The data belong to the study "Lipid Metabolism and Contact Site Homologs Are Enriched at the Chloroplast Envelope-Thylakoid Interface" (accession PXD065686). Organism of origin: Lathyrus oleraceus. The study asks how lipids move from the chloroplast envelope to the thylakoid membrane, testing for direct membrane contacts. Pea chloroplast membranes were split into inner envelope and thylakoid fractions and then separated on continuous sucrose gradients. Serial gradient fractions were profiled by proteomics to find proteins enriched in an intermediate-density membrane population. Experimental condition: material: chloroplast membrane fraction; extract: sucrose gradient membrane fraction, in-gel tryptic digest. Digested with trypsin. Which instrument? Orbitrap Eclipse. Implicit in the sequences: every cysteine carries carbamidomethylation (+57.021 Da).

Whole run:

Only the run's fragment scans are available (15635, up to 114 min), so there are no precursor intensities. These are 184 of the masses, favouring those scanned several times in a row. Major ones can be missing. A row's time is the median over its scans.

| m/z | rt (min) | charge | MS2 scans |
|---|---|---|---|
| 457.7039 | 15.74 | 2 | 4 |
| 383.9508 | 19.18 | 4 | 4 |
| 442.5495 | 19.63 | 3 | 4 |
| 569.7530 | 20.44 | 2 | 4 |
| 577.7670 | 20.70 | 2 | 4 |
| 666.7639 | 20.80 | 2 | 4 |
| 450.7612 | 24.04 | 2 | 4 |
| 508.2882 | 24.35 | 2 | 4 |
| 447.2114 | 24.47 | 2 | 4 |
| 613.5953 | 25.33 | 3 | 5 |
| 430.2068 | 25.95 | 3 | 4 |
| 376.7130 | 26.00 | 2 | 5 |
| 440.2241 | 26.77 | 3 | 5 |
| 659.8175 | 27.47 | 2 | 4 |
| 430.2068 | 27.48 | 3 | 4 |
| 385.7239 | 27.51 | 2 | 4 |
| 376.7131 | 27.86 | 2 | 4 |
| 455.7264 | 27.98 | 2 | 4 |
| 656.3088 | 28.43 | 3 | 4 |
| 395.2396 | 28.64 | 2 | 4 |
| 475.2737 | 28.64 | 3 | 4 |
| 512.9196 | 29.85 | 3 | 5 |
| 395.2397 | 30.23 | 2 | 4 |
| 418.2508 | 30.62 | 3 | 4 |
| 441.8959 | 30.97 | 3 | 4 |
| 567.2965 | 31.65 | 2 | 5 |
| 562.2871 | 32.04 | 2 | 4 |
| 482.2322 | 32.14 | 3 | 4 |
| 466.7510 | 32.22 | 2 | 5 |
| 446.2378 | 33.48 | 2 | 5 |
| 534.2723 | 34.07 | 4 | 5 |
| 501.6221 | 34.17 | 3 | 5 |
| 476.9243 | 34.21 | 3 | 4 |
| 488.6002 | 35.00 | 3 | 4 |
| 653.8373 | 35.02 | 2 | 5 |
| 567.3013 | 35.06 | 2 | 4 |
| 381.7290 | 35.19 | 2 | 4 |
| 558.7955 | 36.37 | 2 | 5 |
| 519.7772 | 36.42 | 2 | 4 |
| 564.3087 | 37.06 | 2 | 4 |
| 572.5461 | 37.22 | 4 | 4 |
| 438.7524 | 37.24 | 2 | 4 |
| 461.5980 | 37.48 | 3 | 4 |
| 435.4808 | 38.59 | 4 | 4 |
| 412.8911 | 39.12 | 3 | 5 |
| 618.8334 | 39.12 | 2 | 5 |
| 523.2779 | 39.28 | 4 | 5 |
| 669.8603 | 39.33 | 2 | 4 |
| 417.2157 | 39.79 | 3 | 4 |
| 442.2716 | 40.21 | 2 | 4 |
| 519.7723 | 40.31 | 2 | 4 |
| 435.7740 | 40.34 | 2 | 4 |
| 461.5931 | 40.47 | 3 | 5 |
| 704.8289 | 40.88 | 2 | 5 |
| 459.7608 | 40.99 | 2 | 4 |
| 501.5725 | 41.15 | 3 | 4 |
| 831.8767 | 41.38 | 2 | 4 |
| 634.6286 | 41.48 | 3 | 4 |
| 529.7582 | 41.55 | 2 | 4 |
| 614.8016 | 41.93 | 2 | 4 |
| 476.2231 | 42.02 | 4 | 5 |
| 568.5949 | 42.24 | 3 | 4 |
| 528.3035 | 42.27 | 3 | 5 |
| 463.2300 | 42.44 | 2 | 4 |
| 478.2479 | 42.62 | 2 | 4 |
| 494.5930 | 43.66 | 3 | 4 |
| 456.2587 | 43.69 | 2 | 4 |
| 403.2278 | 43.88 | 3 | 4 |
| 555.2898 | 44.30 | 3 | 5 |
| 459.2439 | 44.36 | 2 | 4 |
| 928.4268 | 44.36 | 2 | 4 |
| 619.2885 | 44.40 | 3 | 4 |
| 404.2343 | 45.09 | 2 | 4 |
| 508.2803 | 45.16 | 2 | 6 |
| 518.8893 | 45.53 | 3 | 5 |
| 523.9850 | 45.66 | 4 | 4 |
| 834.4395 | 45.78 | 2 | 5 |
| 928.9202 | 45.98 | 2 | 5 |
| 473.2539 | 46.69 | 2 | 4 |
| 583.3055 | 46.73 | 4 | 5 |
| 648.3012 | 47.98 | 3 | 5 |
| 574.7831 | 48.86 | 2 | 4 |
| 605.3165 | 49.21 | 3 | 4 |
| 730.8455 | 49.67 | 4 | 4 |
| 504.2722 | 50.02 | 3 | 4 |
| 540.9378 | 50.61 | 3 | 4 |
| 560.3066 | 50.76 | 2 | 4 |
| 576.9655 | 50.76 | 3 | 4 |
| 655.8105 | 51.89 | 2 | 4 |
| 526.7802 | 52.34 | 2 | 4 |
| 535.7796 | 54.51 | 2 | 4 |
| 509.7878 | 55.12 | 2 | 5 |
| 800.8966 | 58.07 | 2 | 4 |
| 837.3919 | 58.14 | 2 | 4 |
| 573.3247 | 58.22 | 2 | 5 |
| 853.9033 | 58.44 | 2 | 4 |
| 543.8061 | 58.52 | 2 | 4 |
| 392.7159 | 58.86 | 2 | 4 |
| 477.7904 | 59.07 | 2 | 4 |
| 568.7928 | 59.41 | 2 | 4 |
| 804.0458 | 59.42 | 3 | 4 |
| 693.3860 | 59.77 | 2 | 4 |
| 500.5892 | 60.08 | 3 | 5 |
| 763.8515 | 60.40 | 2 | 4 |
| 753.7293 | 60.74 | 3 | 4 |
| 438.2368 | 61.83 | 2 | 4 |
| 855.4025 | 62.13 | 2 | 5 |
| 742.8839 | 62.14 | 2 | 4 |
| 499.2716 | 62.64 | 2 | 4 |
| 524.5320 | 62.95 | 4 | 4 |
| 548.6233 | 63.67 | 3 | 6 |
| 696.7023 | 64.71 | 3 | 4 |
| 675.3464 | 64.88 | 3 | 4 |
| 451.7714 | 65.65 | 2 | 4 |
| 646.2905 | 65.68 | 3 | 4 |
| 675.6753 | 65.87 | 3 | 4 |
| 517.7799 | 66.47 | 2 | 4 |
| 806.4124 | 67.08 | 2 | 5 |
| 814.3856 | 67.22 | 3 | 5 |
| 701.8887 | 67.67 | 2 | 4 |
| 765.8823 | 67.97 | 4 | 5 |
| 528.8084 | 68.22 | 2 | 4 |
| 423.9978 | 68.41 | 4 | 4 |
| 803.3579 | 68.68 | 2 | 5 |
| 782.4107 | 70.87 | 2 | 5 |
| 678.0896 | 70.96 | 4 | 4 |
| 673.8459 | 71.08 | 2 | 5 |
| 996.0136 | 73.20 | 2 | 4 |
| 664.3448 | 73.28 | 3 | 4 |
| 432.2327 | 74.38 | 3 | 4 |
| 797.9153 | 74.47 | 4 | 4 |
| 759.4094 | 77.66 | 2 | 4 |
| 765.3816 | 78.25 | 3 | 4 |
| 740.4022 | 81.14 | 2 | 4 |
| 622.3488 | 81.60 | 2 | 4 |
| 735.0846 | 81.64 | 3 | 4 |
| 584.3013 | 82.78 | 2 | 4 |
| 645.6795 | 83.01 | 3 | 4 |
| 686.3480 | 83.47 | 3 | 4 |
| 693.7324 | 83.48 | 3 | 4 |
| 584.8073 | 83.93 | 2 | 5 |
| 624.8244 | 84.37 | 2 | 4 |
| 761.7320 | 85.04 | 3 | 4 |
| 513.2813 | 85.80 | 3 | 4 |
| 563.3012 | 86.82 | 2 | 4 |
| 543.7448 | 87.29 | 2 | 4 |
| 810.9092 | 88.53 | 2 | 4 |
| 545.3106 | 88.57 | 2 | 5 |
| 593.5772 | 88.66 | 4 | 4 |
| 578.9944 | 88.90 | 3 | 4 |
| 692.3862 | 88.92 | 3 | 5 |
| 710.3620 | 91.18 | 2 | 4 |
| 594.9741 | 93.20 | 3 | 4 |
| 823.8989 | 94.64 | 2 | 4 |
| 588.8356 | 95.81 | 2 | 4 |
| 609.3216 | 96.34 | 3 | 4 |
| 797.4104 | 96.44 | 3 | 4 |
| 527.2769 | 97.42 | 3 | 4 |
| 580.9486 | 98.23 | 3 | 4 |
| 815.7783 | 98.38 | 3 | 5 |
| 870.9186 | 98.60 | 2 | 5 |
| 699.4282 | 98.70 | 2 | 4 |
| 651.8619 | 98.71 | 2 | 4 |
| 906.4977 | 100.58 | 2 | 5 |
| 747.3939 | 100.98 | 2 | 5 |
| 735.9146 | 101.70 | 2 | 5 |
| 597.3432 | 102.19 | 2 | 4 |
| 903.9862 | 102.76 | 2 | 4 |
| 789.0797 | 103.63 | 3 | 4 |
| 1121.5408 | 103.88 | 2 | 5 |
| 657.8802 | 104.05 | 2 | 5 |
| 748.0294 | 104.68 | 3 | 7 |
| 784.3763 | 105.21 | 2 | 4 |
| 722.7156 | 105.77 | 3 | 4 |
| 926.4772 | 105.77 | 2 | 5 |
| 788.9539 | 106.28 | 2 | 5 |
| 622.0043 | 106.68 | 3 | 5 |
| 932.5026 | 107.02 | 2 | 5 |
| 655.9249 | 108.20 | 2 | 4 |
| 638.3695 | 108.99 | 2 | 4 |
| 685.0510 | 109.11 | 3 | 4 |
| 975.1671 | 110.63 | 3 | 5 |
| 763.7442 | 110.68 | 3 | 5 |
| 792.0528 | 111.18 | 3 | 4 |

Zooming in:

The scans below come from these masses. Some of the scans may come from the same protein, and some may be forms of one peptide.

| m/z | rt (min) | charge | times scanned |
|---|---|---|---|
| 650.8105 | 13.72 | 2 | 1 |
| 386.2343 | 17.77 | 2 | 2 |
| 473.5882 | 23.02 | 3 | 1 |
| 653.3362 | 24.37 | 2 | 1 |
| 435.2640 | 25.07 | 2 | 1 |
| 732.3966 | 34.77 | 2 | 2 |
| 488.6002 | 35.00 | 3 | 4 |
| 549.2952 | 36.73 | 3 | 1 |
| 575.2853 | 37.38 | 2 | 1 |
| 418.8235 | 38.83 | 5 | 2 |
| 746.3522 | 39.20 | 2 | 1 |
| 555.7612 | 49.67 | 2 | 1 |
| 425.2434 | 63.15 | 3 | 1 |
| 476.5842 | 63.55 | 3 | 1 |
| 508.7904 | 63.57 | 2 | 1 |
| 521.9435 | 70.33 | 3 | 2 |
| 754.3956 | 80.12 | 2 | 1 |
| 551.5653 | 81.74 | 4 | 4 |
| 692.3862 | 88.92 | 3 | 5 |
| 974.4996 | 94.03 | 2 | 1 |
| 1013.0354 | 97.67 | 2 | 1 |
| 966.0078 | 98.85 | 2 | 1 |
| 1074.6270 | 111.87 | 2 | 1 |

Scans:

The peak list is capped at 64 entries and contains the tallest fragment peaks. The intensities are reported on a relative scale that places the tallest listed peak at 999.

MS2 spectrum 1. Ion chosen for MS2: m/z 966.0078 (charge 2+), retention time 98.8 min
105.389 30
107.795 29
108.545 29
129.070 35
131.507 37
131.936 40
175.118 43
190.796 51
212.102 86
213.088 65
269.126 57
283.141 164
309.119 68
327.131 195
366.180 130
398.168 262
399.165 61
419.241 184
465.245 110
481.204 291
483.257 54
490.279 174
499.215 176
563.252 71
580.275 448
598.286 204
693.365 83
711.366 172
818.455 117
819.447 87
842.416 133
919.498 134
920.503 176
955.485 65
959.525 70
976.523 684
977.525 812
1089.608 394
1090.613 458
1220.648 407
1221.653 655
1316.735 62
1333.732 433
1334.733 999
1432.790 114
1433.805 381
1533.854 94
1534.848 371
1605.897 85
Peptide: DPNATVIMLGTGTGIAPFR [almost certain, 99%]
From: Ferredoxin--NADP reductase, leaf isozyme, chloroplastic (PETH, P10933)
Fragment matches:
y1	175.118
y3	419.241
y4	490.279
y8	818.455
y9	919.498
y10	976.523
y11	1089.608
y12	1220.648
y13	1333.732
y14	1432.790
y15	1533.854
b2	213.088
b3	327.131
b4	398.168
b5	499.215
b6	598.286
b7	711.366
b8	842.416
b9	955.485
b3-H2O	309.119
b5-H2O	481.204
b6-H2O	580.275
b7-H2O	693.365
PN internal	212.102
PNA internal	283.141
PNATV internal	483.257
y10 13C	977.525
y11 13C	1090.613

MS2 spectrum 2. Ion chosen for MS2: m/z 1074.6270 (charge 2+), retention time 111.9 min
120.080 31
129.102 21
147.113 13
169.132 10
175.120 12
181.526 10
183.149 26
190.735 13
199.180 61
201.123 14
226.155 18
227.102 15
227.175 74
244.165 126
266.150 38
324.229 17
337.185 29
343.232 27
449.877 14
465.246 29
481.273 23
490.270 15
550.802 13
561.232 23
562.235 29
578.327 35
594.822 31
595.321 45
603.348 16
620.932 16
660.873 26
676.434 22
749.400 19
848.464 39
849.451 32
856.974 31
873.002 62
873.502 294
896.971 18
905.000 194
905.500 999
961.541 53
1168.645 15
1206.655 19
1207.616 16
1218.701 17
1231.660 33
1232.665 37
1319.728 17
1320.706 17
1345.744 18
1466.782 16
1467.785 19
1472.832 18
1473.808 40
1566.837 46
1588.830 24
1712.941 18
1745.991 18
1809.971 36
Peptide: ILIPPAAGALGNVLSSAIM(ox)VPK [almost certain, 99%]
From: Protein MITOFERRINLIKE 1 (KIW84_012746, A0A9D5BIA6)
Fragment matches:
y1	147.113
y2	244.165
y3	343.232
y4	490.270
y5	603.348
y8	848.464
y9	961.541
y12	1231.660
y15	1472.832
y19²⁺	905.000
b2	227.175
b7	676.434
y1-H2O	129.102
y2-H2O	226.155
y19-CH4SO²⁺	873.002
a2	199.180
PPA internal	266.150
LIP internal	324.229
PPAA internal	337.185
PPAAGA internal	465.246
PAAGAL internal	481.273
y12 13C	1232.665

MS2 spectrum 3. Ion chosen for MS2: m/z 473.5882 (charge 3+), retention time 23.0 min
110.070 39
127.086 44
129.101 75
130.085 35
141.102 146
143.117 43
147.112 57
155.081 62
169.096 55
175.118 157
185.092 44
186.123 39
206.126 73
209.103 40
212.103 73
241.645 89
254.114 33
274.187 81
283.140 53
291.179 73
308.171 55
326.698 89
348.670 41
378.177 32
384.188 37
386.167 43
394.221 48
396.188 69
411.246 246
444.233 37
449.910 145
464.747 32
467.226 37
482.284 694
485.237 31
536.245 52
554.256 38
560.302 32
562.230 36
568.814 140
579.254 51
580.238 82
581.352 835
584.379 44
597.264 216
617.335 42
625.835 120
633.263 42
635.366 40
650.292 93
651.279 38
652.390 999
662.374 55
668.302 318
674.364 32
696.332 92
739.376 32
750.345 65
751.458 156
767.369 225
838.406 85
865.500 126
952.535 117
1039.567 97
Peptide: APGGPSSNVAVAHVR [almost certain, 99%]
From: Fructokinase-like 1 (KIW84_076637, A0A9D5A3R4)
Fragment matches:
y1	175.118
y2	274.187
y3	411.246
y3²⁺	206.126
y4	482.284
y4²⁺	241.645
y5	581.352
y5²⁺	291.179
y6	652.390
y6²⁺	326.698
y7	751.458
y8	865.500
y9	952.535
y10	1039.567
y11²⁺	568.814
y13²⁺	625.835
y14²⁺	674.364
y14³⁺	449.910
b2	169.096
b4	283.140
b6	467.226
b7	554.256
b8	668.302
b9	767.369
b10	838.406
y3-NH3	394.221
y6-NH3	635.366
y11-NH3²⁺	560.302
b7-H2O	536.245
b8-H2O	650.292
b8-NH3	651.279
b9-NH3	750.345
a2	141.102
a9	739.376
PG-CO internal	127.086
PG internal	155.081
PS internal	185.092
AH internal	209.103
PGG internal	212.103
VAH internal	308.171
PSSN internal	386.167
PGGPS internal	396.188
PSSNV internal	485.237
immonium H	110.070

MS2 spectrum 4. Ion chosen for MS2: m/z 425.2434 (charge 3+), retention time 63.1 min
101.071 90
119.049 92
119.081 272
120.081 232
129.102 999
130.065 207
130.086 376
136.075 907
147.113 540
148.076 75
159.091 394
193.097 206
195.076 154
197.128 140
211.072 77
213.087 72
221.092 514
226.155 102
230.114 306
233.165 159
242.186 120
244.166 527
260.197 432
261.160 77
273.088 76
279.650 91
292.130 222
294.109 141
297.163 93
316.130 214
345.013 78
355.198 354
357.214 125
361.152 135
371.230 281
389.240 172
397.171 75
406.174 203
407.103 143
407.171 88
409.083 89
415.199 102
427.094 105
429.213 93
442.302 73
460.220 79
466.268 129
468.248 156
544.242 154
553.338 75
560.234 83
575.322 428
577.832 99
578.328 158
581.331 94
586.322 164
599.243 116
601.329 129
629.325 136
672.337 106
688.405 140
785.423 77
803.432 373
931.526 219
Peptide: TQIKDIWEIK [almost certain, 99%]
From: ATP-dependent Clp protease proteolytic subunit (KIW84_033205, A0A9D5AZM9)
Fragment matches:
y1	147.113
y2	260.197
y3	389.240
y4	575.322
y5	688.405
y6	803.432
y7	931.526
y7²⁺	466.268
b2	230.114
b5	586.322
y1-H2O	129.102
y1-NH3	130.086
y2-H2O	242.186
y3-H2O	371.230
y4-NH3²⁺	279.650
y6-H2O	785.423
y9-H2O²⁺	577.832
y9-NH3²⁺	578.328
b2-NH3	213.087
IKD internal	357.214
DIW internal	415.199
IWE internal	429.213
DIWE internal	544.242
immonium Q	101.071
immonium W	159.091

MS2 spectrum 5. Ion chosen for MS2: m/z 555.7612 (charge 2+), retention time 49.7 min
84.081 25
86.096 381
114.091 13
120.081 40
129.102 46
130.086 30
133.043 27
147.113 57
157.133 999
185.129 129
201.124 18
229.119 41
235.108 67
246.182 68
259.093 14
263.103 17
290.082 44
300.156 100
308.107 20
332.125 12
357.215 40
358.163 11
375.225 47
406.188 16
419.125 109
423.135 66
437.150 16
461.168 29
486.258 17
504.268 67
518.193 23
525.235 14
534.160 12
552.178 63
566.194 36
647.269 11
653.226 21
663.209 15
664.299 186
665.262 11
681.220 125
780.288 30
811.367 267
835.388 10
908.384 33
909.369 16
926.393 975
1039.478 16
Peptide: AIDFCEEVK [almost certain, 99%]
From: L-ascorbate peroxidase (KIW84_073920, A0A9D4ZZP7)
Fragment matches:
y1	147.113
y2	246.182
y3	375.225
y4	504.268
y5	664.299
y6	811.367
y6²⁺	406.188
y7	926.393
y8	1039.478
b2	185.129
b3	300.156
y1-H2O	129.102
y1-NH3	130.086
y3-H2O	357.215
y4-H2O	486.258
y5-NH3	647.269
y7-H2O	908.384
y7-NH3	909.369
a2	157.133
ID-CO internal	201.124
ID internal	229.119
DF-CO internal	235.108
EE internal	259.093
DF internal	263.103
CE internal	290.082
FC internal	308.107
EEV internal	358.163
CEE internal	419.125
DFC internal	423.135
FCE internal	437.150
CEEV internal	518.193
DFCE internal	552.178
FCEE internal	566.194
immonium K-NH3	84.081
immonium L/I	86.096
immonium F	120.081
immonium C(cam)	133.043

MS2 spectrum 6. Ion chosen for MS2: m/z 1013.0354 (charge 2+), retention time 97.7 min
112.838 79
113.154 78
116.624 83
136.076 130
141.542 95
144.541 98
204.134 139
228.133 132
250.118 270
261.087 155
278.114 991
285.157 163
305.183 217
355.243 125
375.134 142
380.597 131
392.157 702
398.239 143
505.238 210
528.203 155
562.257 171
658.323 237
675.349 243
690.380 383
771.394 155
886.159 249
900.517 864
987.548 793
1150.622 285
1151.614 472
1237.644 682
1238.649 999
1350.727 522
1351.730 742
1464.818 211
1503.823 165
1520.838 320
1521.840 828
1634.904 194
Peptide: NYNIGLLSYSPLGGGTLTGK [almost certain, 99%]
From: NADP-dependent oxidoreductase domain-containing protein (KIW84_063352, A0A9D4W998)
Fragment matches:
y2	204.134
y3	305.183
y8	690.380
y10	900.517
y11	987.548
y12	1150.622
y13	1237.644
y14	1350.727
y16	1520.838
b2	278.114
b3	392.157
b4	505.238
b6	675.349
b2-NH3	261.087
b3-NH3	375.134
b6-NH3	658.323
a2	250.118
NI internal	228.133
NIG internal	285.157
NIGL internal	398.239
immonium Y	136.076
y13 13C	1238.649
y14 13C	1351.730

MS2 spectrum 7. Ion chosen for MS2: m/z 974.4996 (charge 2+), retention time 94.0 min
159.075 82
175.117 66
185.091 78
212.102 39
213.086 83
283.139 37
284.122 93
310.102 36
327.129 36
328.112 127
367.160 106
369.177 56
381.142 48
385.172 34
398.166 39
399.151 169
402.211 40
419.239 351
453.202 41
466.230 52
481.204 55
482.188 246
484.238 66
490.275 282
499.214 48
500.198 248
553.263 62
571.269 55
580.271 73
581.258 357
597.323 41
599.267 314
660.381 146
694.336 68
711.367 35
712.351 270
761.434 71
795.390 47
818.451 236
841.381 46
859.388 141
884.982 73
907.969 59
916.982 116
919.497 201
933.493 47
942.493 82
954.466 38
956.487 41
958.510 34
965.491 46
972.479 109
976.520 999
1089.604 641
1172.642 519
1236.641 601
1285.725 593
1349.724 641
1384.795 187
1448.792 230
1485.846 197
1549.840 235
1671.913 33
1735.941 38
Against scan 1, this peptide measures about 16.98 Da heavier. Recurring here: scan 1's b2, y1, y3, y4, y8, y9, y10 and y11. Shifted by that mass: that scan's b8 to 859.388.
Peptide: DPN(deam)ATVIM(ox)LGTGTGIAPFR [almost certain, 99%]
From: Ferredoxin--NADP reductase, leaf isozyme, chloroplastic (PETH, P10933)
Fragment matches:
y1	175.117
y3	419.239
y4	490.275
y6	660.381
y7	761.434
y8	818.451
y9	919.497
y10	976.520
y11	1089.604
y12	1236.641
y13	1349.724
y14	1448.792
y15	1549.840
y18²⁺	916.982
b2	213.086
b3	328.112
b4	399.151
b5	500.198
b6	599.267
b7	712.351
b8	859.388
y3-NH3	402.211
y10-H2O	958.510
y12-CH4SO	1172.642
y13-CH4SO	1285.725
y14-CH4SO	1384.795
y15-CH4SO	1485.846
y17-CH4SO	1671.913
y18-CH4SO²⁺	884.982
y18-H2O²⁺	907.969
b3-H2O	310.102
b4-H2O	381.142
b5-H2O	482.188
b6-H2O	581.258
b7-H2O	694.336
b8-CH4SO	795.390
b8-H2O	841.381
b9-H2O	954.466
a2	185.091
a6	571.269
prec-CH4SO²⁺	942.493
prec-H2O²⁺	965.491
GT internal	159.075
PN(deam)A internal	284.122
PN(deam)AT internal	385.172
PN(deam)ATV internal	484.238
PN(deam)ATVI internal	597.323

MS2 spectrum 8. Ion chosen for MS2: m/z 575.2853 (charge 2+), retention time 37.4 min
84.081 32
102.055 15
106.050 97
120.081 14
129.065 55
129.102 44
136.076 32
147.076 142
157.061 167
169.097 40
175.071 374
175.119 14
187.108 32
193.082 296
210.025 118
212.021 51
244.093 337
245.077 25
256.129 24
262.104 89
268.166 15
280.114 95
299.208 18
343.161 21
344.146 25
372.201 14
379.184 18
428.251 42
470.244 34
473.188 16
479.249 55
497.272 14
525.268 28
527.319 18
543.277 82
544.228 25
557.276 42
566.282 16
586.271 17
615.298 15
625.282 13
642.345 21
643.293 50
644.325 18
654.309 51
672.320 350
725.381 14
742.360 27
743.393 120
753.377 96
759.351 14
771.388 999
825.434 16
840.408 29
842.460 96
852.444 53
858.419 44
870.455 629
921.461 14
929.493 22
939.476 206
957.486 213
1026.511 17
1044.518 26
Peptide: KGLEDEVVSSS [almost certain, 99%]
From: Protein MITOFERRINLIKE 1 (KIW84_012746, A0A9D5BIA6)
Fragment matches:
y1	106.050
y2	193.082
y3	280.114
y4	379.184
b3	299.208
b4	428.251
b5	543.277
b6	672.320
b7	771.388
b8	870.455
b9	957.486
b9²⁺	479.249
b10	1044.518
y2-H2O	175.071
y3-H2O	262.104
b2-NH3	169.097
b5-H2O	525.268
b6-H2O	654.309
b7-H2O	753.377
b8-H2O	852.444
b9-H2O	939.476
b9-H2O²⁺	470.244
b10-H2O	1026.511
a6	644.325
a7	743.393
a8	842.460
a9	929.493
prec-H2O²⁺	566.282
VS internal	187.108
ED internal	245.077
DEV internal	344.146
EDEV internal	473.188
immonium K-NH3	84.081
immonium E	102.055

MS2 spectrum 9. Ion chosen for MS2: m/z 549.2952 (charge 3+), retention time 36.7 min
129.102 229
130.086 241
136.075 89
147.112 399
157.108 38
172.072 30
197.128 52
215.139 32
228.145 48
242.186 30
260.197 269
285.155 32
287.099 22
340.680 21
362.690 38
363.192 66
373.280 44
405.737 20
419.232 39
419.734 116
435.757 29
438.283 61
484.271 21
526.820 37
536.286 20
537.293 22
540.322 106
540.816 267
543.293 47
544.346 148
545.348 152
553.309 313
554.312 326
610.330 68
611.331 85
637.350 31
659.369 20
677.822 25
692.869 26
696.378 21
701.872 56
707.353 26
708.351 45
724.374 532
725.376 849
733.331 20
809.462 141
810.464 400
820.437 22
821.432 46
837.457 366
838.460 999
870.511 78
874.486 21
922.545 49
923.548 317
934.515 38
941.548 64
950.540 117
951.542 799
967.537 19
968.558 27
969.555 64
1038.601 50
Peptide: unidentified
Some peaks fit a peptide that may have been co-isolated: RAPIDGNLLK [z=2] - y1 147.112, b2 228.145, y2 260.197, y3 373.280, b4 438.283, y5 544.346, b5 553.309, b6 610.330, y6 659.369, b7 724.374, b8 837.457, b9 950.540

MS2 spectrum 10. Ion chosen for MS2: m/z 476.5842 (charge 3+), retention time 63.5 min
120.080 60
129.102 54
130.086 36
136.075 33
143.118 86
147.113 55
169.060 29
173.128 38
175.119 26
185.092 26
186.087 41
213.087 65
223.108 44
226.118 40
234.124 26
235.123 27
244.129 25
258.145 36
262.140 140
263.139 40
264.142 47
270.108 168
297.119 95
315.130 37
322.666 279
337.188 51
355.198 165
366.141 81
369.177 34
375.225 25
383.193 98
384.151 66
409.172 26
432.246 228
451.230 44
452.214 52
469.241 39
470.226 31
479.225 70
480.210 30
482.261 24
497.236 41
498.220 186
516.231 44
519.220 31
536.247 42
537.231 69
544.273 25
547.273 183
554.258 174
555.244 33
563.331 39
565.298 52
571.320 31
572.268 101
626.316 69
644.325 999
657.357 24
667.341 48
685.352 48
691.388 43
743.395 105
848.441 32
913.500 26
Peptide: EGQSIGIVPDGIDK [almost certain, 99%]
From: Ferredoxin--NADP reductase, leaf isozyme, chloroplastic (PETH, P10933)
Fragment matches:
y1	147.113
y2	262.140
y3	375.225
y4	432.246
y5	547.273
y6	644.325
y6²⁺	322.666
y7	743.395
y9	913.500
b3	315.130
b6	572.268
b7	685.352
y1-H2O	129.102
y1-NH3	130.086
y2-H2O	244.129
y6-H2O	626.316
b2-H2O	169.060
b3-H2O	297.119
b4-H2O	384.151
b5-H2O	497.236
b5-NH3	498.220
b6-H2O	554.258
b6-NH3	555.244
b7-H2O	667.341
a6	544.273
a7	657.357
PD-CO internal	185.092
GQ internal	186.087
PD internal	213.087
SIG internal	258.145
PDG internal	270.108
VPDG internal	369.177
PDGI internal	383.193

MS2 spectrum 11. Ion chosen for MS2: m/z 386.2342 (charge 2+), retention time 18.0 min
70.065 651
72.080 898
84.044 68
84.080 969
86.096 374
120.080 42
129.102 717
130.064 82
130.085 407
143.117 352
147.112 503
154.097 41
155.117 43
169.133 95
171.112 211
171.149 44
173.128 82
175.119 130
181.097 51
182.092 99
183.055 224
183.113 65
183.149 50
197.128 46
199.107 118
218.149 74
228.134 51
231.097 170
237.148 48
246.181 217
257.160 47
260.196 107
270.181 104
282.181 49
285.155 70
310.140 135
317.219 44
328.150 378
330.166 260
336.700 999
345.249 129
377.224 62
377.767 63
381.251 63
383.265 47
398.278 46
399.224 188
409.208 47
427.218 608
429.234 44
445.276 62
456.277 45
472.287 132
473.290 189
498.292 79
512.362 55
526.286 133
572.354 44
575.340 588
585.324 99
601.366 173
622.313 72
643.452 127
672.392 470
Peptide: VPTEVVK [highly likely, 95%]
From: S-adenosylmethionine carrier 1 (KIW84_071365, A0A9D4ZUQ4)
Fragment matches:
y1	147.112
y2	246.181
y3	345.249
y5	575.340
y6	672.392
y6²⁺	336.700
b2	197.128
b4	427.218
b5	526.286
y1-H2O	129.102
y1-NH3	130.085
y4-H2O	456.277
b4-H2O	409.208
a2	169.133
a3	270.181
a4	399.224
a5	498.292
prec-H2O²⁺	377.224
PT-CO internal	171.112
PT-H2O internal	181.097
PT internal	199.107
TE internal	231.097
PTE-H2O internal	310.140
PTE internal	328.150
TEV internal	330.166
TEVV internal	429.234
immonium P	70.065
immonium V	72.080
immonium E-H2O	84.044
immonium K-NH3	84.080

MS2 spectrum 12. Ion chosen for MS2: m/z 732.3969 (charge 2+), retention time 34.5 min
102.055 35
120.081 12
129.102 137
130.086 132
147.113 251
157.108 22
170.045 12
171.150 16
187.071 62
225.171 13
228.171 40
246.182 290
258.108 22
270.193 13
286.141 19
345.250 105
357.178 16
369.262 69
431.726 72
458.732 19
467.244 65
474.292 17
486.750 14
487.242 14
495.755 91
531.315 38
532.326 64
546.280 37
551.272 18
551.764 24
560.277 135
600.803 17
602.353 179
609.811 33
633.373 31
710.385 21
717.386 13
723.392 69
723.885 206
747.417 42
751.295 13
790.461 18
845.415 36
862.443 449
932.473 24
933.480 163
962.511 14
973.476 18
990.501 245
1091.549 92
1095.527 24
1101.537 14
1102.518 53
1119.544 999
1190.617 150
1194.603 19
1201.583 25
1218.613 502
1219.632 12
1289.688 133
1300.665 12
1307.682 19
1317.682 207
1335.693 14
Peptide: RLVYTNDAGEVVK [almost certain, 99%]
From: Ferredoxin--NADP reductase, leaf isozyme, chloroplastic (PETH, P10933)
Fragment matches:
y1	147.113
y2	246.182
y3	345.250
y4	474.292
y5	531.315
y6	602.353
y7	717.386
y9	932.473
y10	1095.527
y11	1194.603
y12	1307.682
b2	270.193
b3	369.262
b4	532.326
b5	633.373
b6	747.417
b7	862.443
b7²⁺	431.726
b8	933.480
b8²⁺	467.244
b9	990.501
b9²⁺	495.755
b10	1119.544
b10²⁺	560.277
b11	1218.613
b11²⁺	609.811
b12	1317.682
y1-H2O	129.102
y1-NH3	130.086
y2-H2O	228.171
y12-H2O	1289.688
b7-NH3	845.415
b8-NH3²⁺	458.732
b9-NH3	973.476
b9-H2O²⁺	486.750
b9-NH3²⁺	487.242
b10-H2O	1101.537
b10-NH3	1102.518
b10-H2O²⁺	551.272
b10-NH3²⁺	551.764
b11-NH3	1201.583
b11-H2O²⁺	600.803
b12-NH3	1300.665
a9	962.511
a10	1091.549
a11	1190.617
prec-H2O²⁺	723.392
prec-NH3²⁺	723.885
DA internal	187.071
AGE internal	258.108
GEV internal	286.141
AGEV internal	357.178
immonium E	102.055

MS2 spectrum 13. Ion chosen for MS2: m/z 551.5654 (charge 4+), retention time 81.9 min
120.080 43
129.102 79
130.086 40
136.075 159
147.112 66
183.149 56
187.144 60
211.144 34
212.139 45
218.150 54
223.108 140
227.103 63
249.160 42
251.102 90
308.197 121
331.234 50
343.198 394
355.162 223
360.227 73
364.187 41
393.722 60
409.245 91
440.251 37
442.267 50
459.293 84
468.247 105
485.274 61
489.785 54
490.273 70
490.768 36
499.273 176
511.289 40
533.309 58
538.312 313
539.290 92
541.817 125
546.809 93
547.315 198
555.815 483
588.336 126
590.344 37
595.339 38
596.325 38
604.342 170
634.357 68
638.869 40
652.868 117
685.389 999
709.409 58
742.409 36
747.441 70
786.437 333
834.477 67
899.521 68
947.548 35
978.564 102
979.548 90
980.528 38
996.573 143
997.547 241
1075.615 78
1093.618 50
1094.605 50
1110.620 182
Peptide: KKFETLSYLPPLTPEQLAK [almost certain, 99%]
From: a variant or close relative of Ribulose bisphosphate carboxylase small subunit, chloroplastic 3 (RBCS.3A, P07689)
Fragment matches:
y1	147.112
y2	218.150
y3	331.234
y4	459.293
y5	588.336
y6	685.389
y6²⁺	343.198
y7	786.437
y7²⁺	393.722
y8	899.521
y9	996.573
y10	1093.618
y10²⁺	547.315
b2²⁺	129.102
b4	533.309
b5	634.357
b6	747.441
b7	834.477
b8²⁺	499.273
b9	1110.620
b9²⁺	555.815
b10²⁺	604.342
b11²⁺	652.868
b12²⁺	709.409
y1-NH3	130.086
y4-NH3	442.267
y9-H2O	978.564
y9-NH3	979.548
y9-H2O²⁺	489.785
y10-H2O	1075.615
y10-H2O²⁺	538.312
b9-H2O²⁺	546.809
b10-H2O²⁺	595.339
LP-CO internal	183.149
LP internal	211.144
SY-CO internal	223.108
PE internal	227.103
SY internal	251.102
LPP internal	308.197
PEQ internal	355.162
LSY internal	364.187
PPLT internal	409.245
PEQL internal	468.247
immonium F	120.080
immonium Y	136.075

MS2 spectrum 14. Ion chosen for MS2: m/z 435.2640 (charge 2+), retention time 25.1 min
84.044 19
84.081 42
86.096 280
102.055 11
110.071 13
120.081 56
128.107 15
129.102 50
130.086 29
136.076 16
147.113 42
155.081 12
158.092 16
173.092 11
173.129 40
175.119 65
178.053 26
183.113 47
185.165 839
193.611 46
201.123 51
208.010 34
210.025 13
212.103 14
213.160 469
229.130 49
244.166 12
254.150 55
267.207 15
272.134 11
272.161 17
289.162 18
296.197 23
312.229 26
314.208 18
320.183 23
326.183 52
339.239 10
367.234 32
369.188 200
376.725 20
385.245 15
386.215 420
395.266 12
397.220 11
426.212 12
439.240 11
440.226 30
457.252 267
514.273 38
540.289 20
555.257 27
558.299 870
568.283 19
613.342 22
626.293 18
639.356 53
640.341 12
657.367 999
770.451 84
Peptide: VLVTAPGGR [almost certain, 99%]
From: Plastid transcriptionally active 6 (KIW84_052575, A0A9D5AFF5)
Fragment matches:
y1	175.119
y3	289.162
y4	386.215
y4²⁺	193.611
y5	457.252
y5²⁺	229.130
y6	558.299
y7	657.367
y8	770.451
b2	213.160
b3	312.229
y1-NH3	158.092
y3-NH3	272.134
y4-NH3	369.188
y5-NH3	440.226
y6-H2O	540.289
y7-H2O	639.356
y7-NH3	640.341
y7-H2O²⁺	320.183
y8-H2O²⁺	376.725
b4-H2O	395.266
a2	185.165
PG internal	155.081
TA internal	173.092
VT-CO internal	173.129
VT-H2O internal	183.113
VT internal	201.123
PGG internal	212.103
VTA-H2O internal	254.150
VTA internal	272.161
LVT-H2O internal	296.197
LVT internal	314.208
LVTA internal	385.245
immonium L/I	86.096

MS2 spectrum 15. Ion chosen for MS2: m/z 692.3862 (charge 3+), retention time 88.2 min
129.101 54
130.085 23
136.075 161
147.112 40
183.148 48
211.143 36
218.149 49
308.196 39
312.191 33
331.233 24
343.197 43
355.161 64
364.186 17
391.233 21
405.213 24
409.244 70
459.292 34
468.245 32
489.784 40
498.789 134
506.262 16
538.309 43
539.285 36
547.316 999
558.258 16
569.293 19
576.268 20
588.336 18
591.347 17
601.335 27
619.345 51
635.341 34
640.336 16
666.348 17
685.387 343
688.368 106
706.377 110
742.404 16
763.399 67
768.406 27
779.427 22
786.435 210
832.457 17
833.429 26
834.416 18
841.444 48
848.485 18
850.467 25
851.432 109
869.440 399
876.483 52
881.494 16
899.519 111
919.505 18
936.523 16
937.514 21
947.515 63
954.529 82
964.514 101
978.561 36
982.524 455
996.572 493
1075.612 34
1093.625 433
Against scan 13, this peptide measures about 128.10 Da lighter. Shared peaks include scan 13's y5, y6, y6²⁺, y7, y8, y9, y10 and y10²⁺. Moved by the same mass: that scan's b4 to 405.213 (b3 here), b5 to 506.262 (b4 here), b6 to 619.345 (b5 here), b7 to 706.377 (b6 here), b9 to 982.524 (b8 here).
Peptide: KFETLSYLPPLTPEQLAK [almost certain, 99%]
From: a variant or close relative of Ribulose bisphosphate carboxylase small subunit, chloroplastic 3 (RBCS.3A, P07689)
Fragment matches:
y1	147.112
y2	218.149
y3	331.233
y4	459.292
y5	588.336
y6	685.387
y6²⁺	343.197
y7	786.435
y8	899.519
y9	996.572
y9²⁺	498.789
y10	1093.625
y10²⁺	547.316
b3	405.213
b4	506.262
b5	619.345
b6	706.377
b7	869.440
b8	982.524
y1-H2O	129.101
y1-NH3	130.085
y9-H2O	978.561
y9-H2O²⁺	489.784
y10-H2O	1075.612
y10-H2O²⁺	538.309
b5-H2O	601.335
b6-H2O	688.368
b7-H2O	851.432
b8-H2O	964.514
a5	591.347
a7	841.444
a8	954.529
LP-CO internal	183.148
LP internal	211.143
LPP internal	308.196
PLT internal	312.191
PEQ internal	355.161
LSY internal	364.186
PPLT internal	409.244
PEQL internal	468.245
PEQLA internal	539.285
PPLTPE internal	635.341
PLTPEQ internal	666.348
immonium Y	136.075

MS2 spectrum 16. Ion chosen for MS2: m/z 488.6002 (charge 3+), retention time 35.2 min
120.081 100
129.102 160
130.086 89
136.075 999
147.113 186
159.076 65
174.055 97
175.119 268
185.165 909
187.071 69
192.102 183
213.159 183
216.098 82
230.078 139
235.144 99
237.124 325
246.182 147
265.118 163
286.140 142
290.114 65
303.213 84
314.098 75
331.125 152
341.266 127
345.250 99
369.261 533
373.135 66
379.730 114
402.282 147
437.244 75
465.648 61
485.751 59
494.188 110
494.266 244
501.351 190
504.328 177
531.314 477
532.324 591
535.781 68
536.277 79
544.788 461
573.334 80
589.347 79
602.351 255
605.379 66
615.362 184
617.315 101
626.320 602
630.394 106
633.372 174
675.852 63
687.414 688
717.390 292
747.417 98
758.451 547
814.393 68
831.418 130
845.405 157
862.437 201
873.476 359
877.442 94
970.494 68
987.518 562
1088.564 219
The same neutral mass and time as scan 12, whose b5, b6, b7, y2, y3, y5, y6 and y7 recur. So this is probably the same peptide, though this scan can't settle it alone.
Peptide: no confident match

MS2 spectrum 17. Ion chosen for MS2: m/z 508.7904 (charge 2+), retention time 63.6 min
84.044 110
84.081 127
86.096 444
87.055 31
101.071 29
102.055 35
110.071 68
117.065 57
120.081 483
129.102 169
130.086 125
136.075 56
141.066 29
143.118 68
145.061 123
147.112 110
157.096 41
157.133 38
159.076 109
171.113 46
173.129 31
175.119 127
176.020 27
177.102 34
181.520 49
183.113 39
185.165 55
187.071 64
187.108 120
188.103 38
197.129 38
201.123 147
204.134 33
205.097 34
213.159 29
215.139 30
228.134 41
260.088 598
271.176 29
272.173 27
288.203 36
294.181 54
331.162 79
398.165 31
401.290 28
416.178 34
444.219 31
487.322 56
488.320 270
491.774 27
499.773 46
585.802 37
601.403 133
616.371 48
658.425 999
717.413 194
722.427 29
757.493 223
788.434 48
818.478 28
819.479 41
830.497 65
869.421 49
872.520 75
Peptide: SGDVGLSILR [almost certain, 99%]
From: Imidazole glycerol phosphate synthase hisHF (KIW84_054929, A0A9D4WXC4)
Fragment matches:
y1	175.119
y2	288.203
y3	401.290
y4	488.320
y5	601.403
y6	658.425
y7	757.493
y8	872.520
b2	145.061
b3	260.088
b5	416.178
y2-NH3	271.176
b5-H2O	398.165
a2	117.065
VG-CO internal	129.102
GL-CO internal	143.118
VG internal	157.096
GL internal	171.113
LS-CO internal	173.129
LS-H2O internal	183.113
LS internal	201.123
immonium L/I	86.096
Another precursor seems to contribute: DALTEIGGIK [z=2] - y1 147.112, b2 187.071, y5 487.322, y6 616.371, y7 717.413, y8 830.497

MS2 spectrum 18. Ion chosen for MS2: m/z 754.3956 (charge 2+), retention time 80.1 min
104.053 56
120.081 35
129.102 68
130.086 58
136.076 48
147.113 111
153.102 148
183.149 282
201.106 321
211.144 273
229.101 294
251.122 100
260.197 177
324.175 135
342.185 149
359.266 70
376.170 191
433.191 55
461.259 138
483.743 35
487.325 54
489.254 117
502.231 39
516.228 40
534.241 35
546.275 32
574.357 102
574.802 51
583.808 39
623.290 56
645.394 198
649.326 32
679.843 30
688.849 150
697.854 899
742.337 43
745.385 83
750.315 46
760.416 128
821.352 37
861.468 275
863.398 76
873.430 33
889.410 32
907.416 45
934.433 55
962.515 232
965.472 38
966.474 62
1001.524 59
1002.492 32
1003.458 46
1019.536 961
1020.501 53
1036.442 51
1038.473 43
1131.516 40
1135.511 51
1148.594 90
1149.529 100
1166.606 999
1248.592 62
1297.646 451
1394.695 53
Peptide: LPMFGTTDASQVLK [almost certain, 99%]
From: Ribulose bisphosphate carboxylase small subunit, chloroplastic 3 (RBCS.3A, P07689) (or a close relative)
Fragment matches:
y1	147.113
y2	260.197
y3	359.266
y4	487.325
y5	574.357
y6	645.394
y7	760.416
y8	861.468
y9	962.515
y10	1019.536
y11	1166.606
y11²⁺	583.808
y12	1297.646
y12²⁺	649.326
y13	1394.695
y13²⁺	697.854
b2	211.144
b3	342.185
b4	489.254
b5	546.275
b8	863.398
b9	934.433
b11	1149.529
b12	1248.592
y1-H2O	129.102
y1-NH3	130.086
y10-H2O	1001.524
y11-H2O	1148.594
y11-H2O²⁺	574.802
y13-H2O²⁺	688.849
b3-H2O	324.175
b10-H2O	1003.458
b11-H2O	1131.516
a2	183.149
a4	461.259
prec-H2O²⁺	745.385
PM-CO internal	201.106
PM internal	229.101
PMF internal	376.170
PMFG internal	433.191
PMFGT internal	534.241
immonium M	104.053
immonium F	120.081

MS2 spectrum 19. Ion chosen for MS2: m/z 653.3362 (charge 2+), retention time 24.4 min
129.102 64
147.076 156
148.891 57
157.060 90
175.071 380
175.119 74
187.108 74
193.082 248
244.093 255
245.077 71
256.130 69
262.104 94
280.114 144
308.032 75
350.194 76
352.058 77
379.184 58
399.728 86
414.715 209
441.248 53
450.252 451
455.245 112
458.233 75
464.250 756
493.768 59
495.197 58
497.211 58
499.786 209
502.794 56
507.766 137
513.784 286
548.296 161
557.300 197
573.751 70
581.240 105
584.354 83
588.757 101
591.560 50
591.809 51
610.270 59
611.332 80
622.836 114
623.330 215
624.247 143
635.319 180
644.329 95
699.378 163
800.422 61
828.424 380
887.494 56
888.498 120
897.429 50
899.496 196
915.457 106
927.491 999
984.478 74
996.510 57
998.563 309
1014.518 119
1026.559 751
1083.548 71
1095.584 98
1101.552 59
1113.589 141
Relative to scan 8, this peptide measures about 156.10 Da heavier. The peaks in common include scan 8's y2, y3 and y4. Shifted by that mass: scan 8's b4 to 584.354 (b5 here), b5 to 699.378 (b6 here), b6 to 828.424 (b7 here), b7 to 927.491 (b8 here), b8 to 1026.559 (b9 here).
Peptide: RKGLEDEVVSSS [almost certain, 99%]
From: Protein MITOFERRINLIKE 1 (KIW84_012746, A0A9D5BIA6)
Fragment matches:
y2	193.082
y3	280.114
y4	379.184
b5	584.354
b6	699.378
b6²⁺	350.194
b7	828.424
b7²⁺	414.715
b8	927.491
b8²⁺	464.250
b9	1026.559
b9²⁺	513.784
b10	1113.589
b10²⁺	557.300
y2-H2O	175.071
y3-H2O	262.104
b8-H2O²⁺	455.245
b10-H2O	1095.584
b10-H2O²⁺	548.296
b11-H2O²⁺	591.809
a7	800.422
a8	899.496
a9	998.563
prec-H2O²⁺	644.329
VS internal	187.108
ED internal	245.077

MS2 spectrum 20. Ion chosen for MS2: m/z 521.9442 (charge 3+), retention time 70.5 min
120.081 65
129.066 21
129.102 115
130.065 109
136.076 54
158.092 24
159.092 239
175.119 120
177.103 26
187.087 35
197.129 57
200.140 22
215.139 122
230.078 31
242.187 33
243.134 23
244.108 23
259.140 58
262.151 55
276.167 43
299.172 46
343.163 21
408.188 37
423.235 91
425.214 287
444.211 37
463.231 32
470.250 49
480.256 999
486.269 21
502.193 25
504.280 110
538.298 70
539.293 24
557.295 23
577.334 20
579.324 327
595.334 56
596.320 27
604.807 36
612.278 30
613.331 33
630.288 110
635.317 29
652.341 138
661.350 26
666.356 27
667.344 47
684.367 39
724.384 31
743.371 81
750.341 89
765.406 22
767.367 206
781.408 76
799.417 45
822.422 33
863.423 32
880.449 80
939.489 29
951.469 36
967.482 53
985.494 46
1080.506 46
Peptide: EILKEEGWVGFTR [almost certain, 99%]
From: Protein MITOFERRINLIKE 1 (KIW84_012746, A0A9D5BIA6)
Fragment matches:
y1	175.119
y2	276.167
y3	423.235
y4	480.256
y5	579.324
y6	765.406
y7	822.422
y8	951.469
y9	1080.506
y10²⁺	604.807
y11²⁺	661.350
b2	243.134
b7	799.417
b8	985.494
y1-NH3	158.092
y2-NH3	259.140
y4-NH3	463.231
y11-H2O²⁺	652.341
b6-H2O	724.384
b7-H2O	781.408
b8-H2O	967.482
a2	215.139
LK internal	242.187
GW internal	244.108
KEEG internal	444.211
EEGW internal	502.193
immonium F	120.081
immonium W	159.092
Another precursor seems to contribute: IGQLNSAIDNIYSR [z=3] - y2 262.151, b3 299.172, y3 425.214, y4 538.298, b6 613.331, b7 684.367, y6 767.367, y7 880.449

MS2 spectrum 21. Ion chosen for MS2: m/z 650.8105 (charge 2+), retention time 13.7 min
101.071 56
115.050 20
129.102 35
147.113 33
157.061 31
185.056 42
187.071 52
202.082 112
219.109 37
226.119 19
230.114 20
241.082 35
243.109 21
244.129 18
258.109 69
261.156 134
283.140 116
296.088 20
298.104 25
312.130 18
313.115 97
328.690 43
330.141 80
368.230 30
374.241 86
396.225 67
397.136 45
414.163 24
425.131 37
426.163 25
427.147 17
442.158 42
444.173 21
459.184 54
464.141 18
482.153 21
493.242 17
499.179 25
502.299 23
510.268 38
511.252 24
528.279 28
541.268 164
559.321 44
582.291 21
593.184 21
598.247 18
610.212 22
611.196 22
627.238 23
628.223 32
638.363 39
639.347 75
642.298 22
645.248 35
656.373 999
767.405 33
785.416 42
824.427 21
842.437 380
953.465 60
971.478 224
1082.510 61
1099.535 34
Peptide: SNQEGEPGQINK [almost certain, 99%]
From: Large ribosomal subunit protein uL24c (RPL24, P11893)
Fragment matches:
y1	147.113
y2	261.156
y3	374.241
y4	502.299
y5	559.321
y6	656.373
y6²⁺	328.690
y7	785.416
y8	842.437
y9	971.478
y10	1099.535
b2	202.082
b3	330.141
b4	459.184
b6	645.248
y1-H2O	129.102
y2-NH3	244.129
y6-NH3	639.347
y7-H2O	767.405
y8-H2O	824.427
y9-H2O	953.465
y10-NH3	1082.510
y10-H2O²⁺	541.268
b2-NH3	185.056
b3-H2O	312.130
b3-NH3	313.115
b4-NH3	442.158
b5-NH3	499.179
b6-H2O	627.238
b6-NH3	628.223
prec-NH3²⁺	642.298
EG internal	187.071
QE-CO internal	230.114
NQ internal	243.109
QE internal	258.109
PGQ internal	283.140
PGQI internal	396.225
QEGE internal	444.173
PGQIN internal	510.268
immonium Q	101.071

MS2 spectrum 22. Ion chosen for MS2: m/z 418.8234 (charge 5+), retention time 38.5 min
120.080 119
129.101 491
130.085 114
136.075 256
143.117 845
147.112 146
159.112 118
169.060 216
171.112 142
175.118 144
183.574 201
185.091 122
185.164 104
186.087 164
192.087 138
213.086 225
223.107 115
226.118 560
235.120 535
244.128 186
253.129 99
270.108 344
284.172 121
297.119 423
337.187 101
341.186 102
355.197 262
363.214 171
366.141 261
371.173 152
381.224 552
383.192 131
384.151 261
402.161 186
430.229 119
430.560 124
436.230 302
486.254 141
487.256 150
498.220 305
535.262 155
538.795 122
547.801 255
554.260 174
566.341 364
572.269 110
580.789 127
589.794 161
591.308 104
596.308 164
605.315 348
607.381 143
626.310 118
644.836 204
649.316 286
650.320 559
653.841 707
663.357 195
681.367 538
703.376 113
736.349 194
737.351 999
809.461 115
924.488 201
Relative to scan 10, this peptide measures about 662.35 Da heavier. Shared peaks include scan 10's b6 and y1. Moved by the same mass, divided by the ion's charge: scan 10's y2 to 924.488 (y8 here), y6²⁺ to 653.841 (y12²⁺ here).
Peptide: EGQSIGIVPDGIDKN(deam)GKPHK [almost certain, 99%]
From: Ferredoxin--NADP reductase, leaf isozyme, chloroplastic (PETH, P10933)
Fragment matches:
y1	147.112
y2	284.172
y3	381.224
y5	566.341
y6	681.367
y6²⁺	341.186
y7	809.461
y8	924.488
y10²⁺	547.801
y11²⁺	605.315
y12²⁺	653.841
y12³⁺	436.230
y13²⁺	703.376
b4	402.161
b6	572.269
y1-H2O	129.101
y1-NH3	130.085
y3-H2O	363.214
y10-H2O²⁺	538.795
y11-H2O²⁺	596.308
y12-H2O²⁺	644.836
b2-H2O	169.060
b3-H2O	297.119
b4-H2O	384.151
b5-NH3	498.220
b6-H2O	554.260
PDG internal	270.108
PDGI internal	383.192
PDGIDK internal	626.310

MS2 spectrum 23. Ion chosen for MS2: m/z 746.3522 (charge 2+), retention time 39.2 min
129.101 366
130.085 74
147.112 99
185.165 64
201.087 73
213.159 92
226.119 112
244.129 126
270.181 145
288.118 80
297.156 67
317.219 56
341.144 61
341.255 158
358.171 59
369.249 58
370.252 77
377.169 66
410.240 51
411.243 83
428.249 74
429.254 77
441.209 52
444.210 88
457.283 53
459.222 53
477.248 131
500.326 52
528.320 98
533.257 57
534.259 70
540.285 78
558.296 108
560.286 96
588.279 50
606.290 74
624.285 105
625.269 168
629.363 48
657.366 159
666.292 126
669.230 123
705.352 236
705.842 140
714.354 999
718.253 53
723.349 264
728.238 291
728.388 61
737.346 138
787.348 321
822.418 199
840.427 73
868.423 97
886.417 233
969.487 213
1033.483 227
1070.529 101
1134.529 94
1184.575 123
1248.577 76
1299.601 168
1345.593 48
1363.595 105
Peptide: KDNTFVYM(ox)CGLK [almost certain, 99%]
From: Ferredoxin--NADP reductase, leaf isozyme, chloroplastic (PETH, P10933)
Fragment matches:
y1	147.112
y3	317.219
y4	477.248
y5	624.285
y6	787.348
y7	886.417
y8	1033.483
y9	1134.529
y10	1248.577
y11	1363.595
b2	244.129
b3	358.171
b4	459.222
b5	606.290
b6	705.352
b7	868.423
b11	1345.593
y1-H2O	129.101
y1-NH3	130.085
y5-CH4SO	560.286
y6-CH4SO	723.349
y7-CH4SO	822.418
y8-CH4SO	969.487
y9-CH4SO	1070.529
y10-CH4SO	1184.575
y11-CH4SO	1299.601
b2-H2O	226.119
b3-NH3	341.144
b4-H2O	441.209
b5-H2O	588.279
a7	840.427
prec-CH4SO²⁺	714.354
prec-H2O²⁺	737.346

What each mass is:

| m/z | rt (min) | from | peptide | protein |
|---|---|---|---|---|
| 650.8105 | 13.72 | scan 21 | SNQEGEPGQINK | RPL24 |
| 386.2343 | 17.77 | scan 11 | VPTEVVK | S-adenosylmethionine carrier 1 (A0A9D4ZUQ4) |
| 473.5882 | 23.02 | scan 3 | APGGPSSNVAVAHVR | Fructokinase-like 1 (A0A9D5A3R4) |
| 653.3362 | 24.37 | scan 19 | RKGLEDEVVSSS | Protein MITOFERRINLIKE 1 (A0A9D5BIA6) |
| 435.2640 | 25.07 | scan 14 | VLVTAPGGR | Plastid transcriptionally active 6 (A0A9D5AFF5) |
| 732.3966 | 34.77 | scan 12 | RLVYTNDAGEVVK | PETH |
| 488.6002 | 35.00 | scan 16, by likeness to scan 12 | RLVYTNDAGEVVK | PETH |
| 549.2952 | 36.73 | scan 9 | unknown | - |
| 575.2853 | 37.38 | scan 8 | KGLEDEVVSSS | Protein MITOFERRINLIKE 1 (A0A9D5BIA6) |
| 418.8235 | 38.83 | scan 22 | EGQSIGIVPDGIDKN(deam)GKPHK | PETH |
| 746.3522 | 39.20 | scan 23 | KDNTFVYM(ox)CGLK | PETH |
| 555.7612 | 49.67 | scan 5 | AIDFCEEVK | L-ascorbate peroxidase (A0A9D4ZZP7) |
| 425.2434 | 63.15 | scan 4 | TQIKDIWEIK | ATP-dependent Clp protease proteolytic subunit (A0A9D5AZM9) |
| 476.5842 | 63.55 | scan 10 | EGQSIGIVPDGIDK | PETH |
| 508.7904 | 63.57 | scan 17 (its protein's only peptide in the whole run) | SGDVGLSILR | Imidazole glycerol phosphate synthase hisHF (A0A9D4WXC4) (rests on one peptide) |
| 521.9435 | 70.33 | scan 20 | EILKEEGWVGFTR | Protein MITOFERRINLIKE 1 (A0A9D5BIA6) |
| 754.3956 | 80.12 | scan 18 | LPMFGTTDASQVLK | RBCS.3A (or a close relative) |
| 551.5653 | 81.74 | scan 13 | KKFETLSYLPPLTPEQLAK | a variant or close relative of RBCS.3A |
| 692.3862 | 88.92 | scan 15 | KFETLSYLPPLTPEQLAK | a variant or close relative of RBCS.3A |
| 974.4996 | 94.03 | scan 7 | DPN(deam)ATVIM(ox)LGTGTGIAPFR | PETH |
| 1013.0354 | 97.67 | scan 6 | NYNIGLLSYSPLGGGTLTGK | NADP-dependent oxidoreductase domain-containing protein (A0A9D4W998) |
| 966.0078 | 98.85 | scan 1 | DPNATVIMLGTGTGIAPFR | PETH |
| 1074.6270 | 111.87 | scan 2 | ILIPPAAGALGNVLSSAIM(ox)VPK | Protein MITOFERRINLIKE 1 (A0A9D5BIA6) |

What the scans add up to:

- Scans 1, 7, 10, 12, 22 and 23: 5 peptides of Ferredoxin--NADP reductase, leaf isozyme, chloroplastic (PETH, P10933). These scans cover residues 118-137, 163-175, 206-224 and 310-321 of its 360 residues.
- Scans 2, 8, 19 and 20: 4 peptides of Protein MITOFERRINLIKE 1 (KIW84_012746, A0A9D5BIA6). These scans cover residues 173-194, 319-331 and 365-376 of its 376 residues.
- Scans 13, 15 and 18: 3 peptides of Ribulose bisphosphate carboxylase small subunit, chloroplastic 3 (RBCS.3A, P07689) or of its close relatives.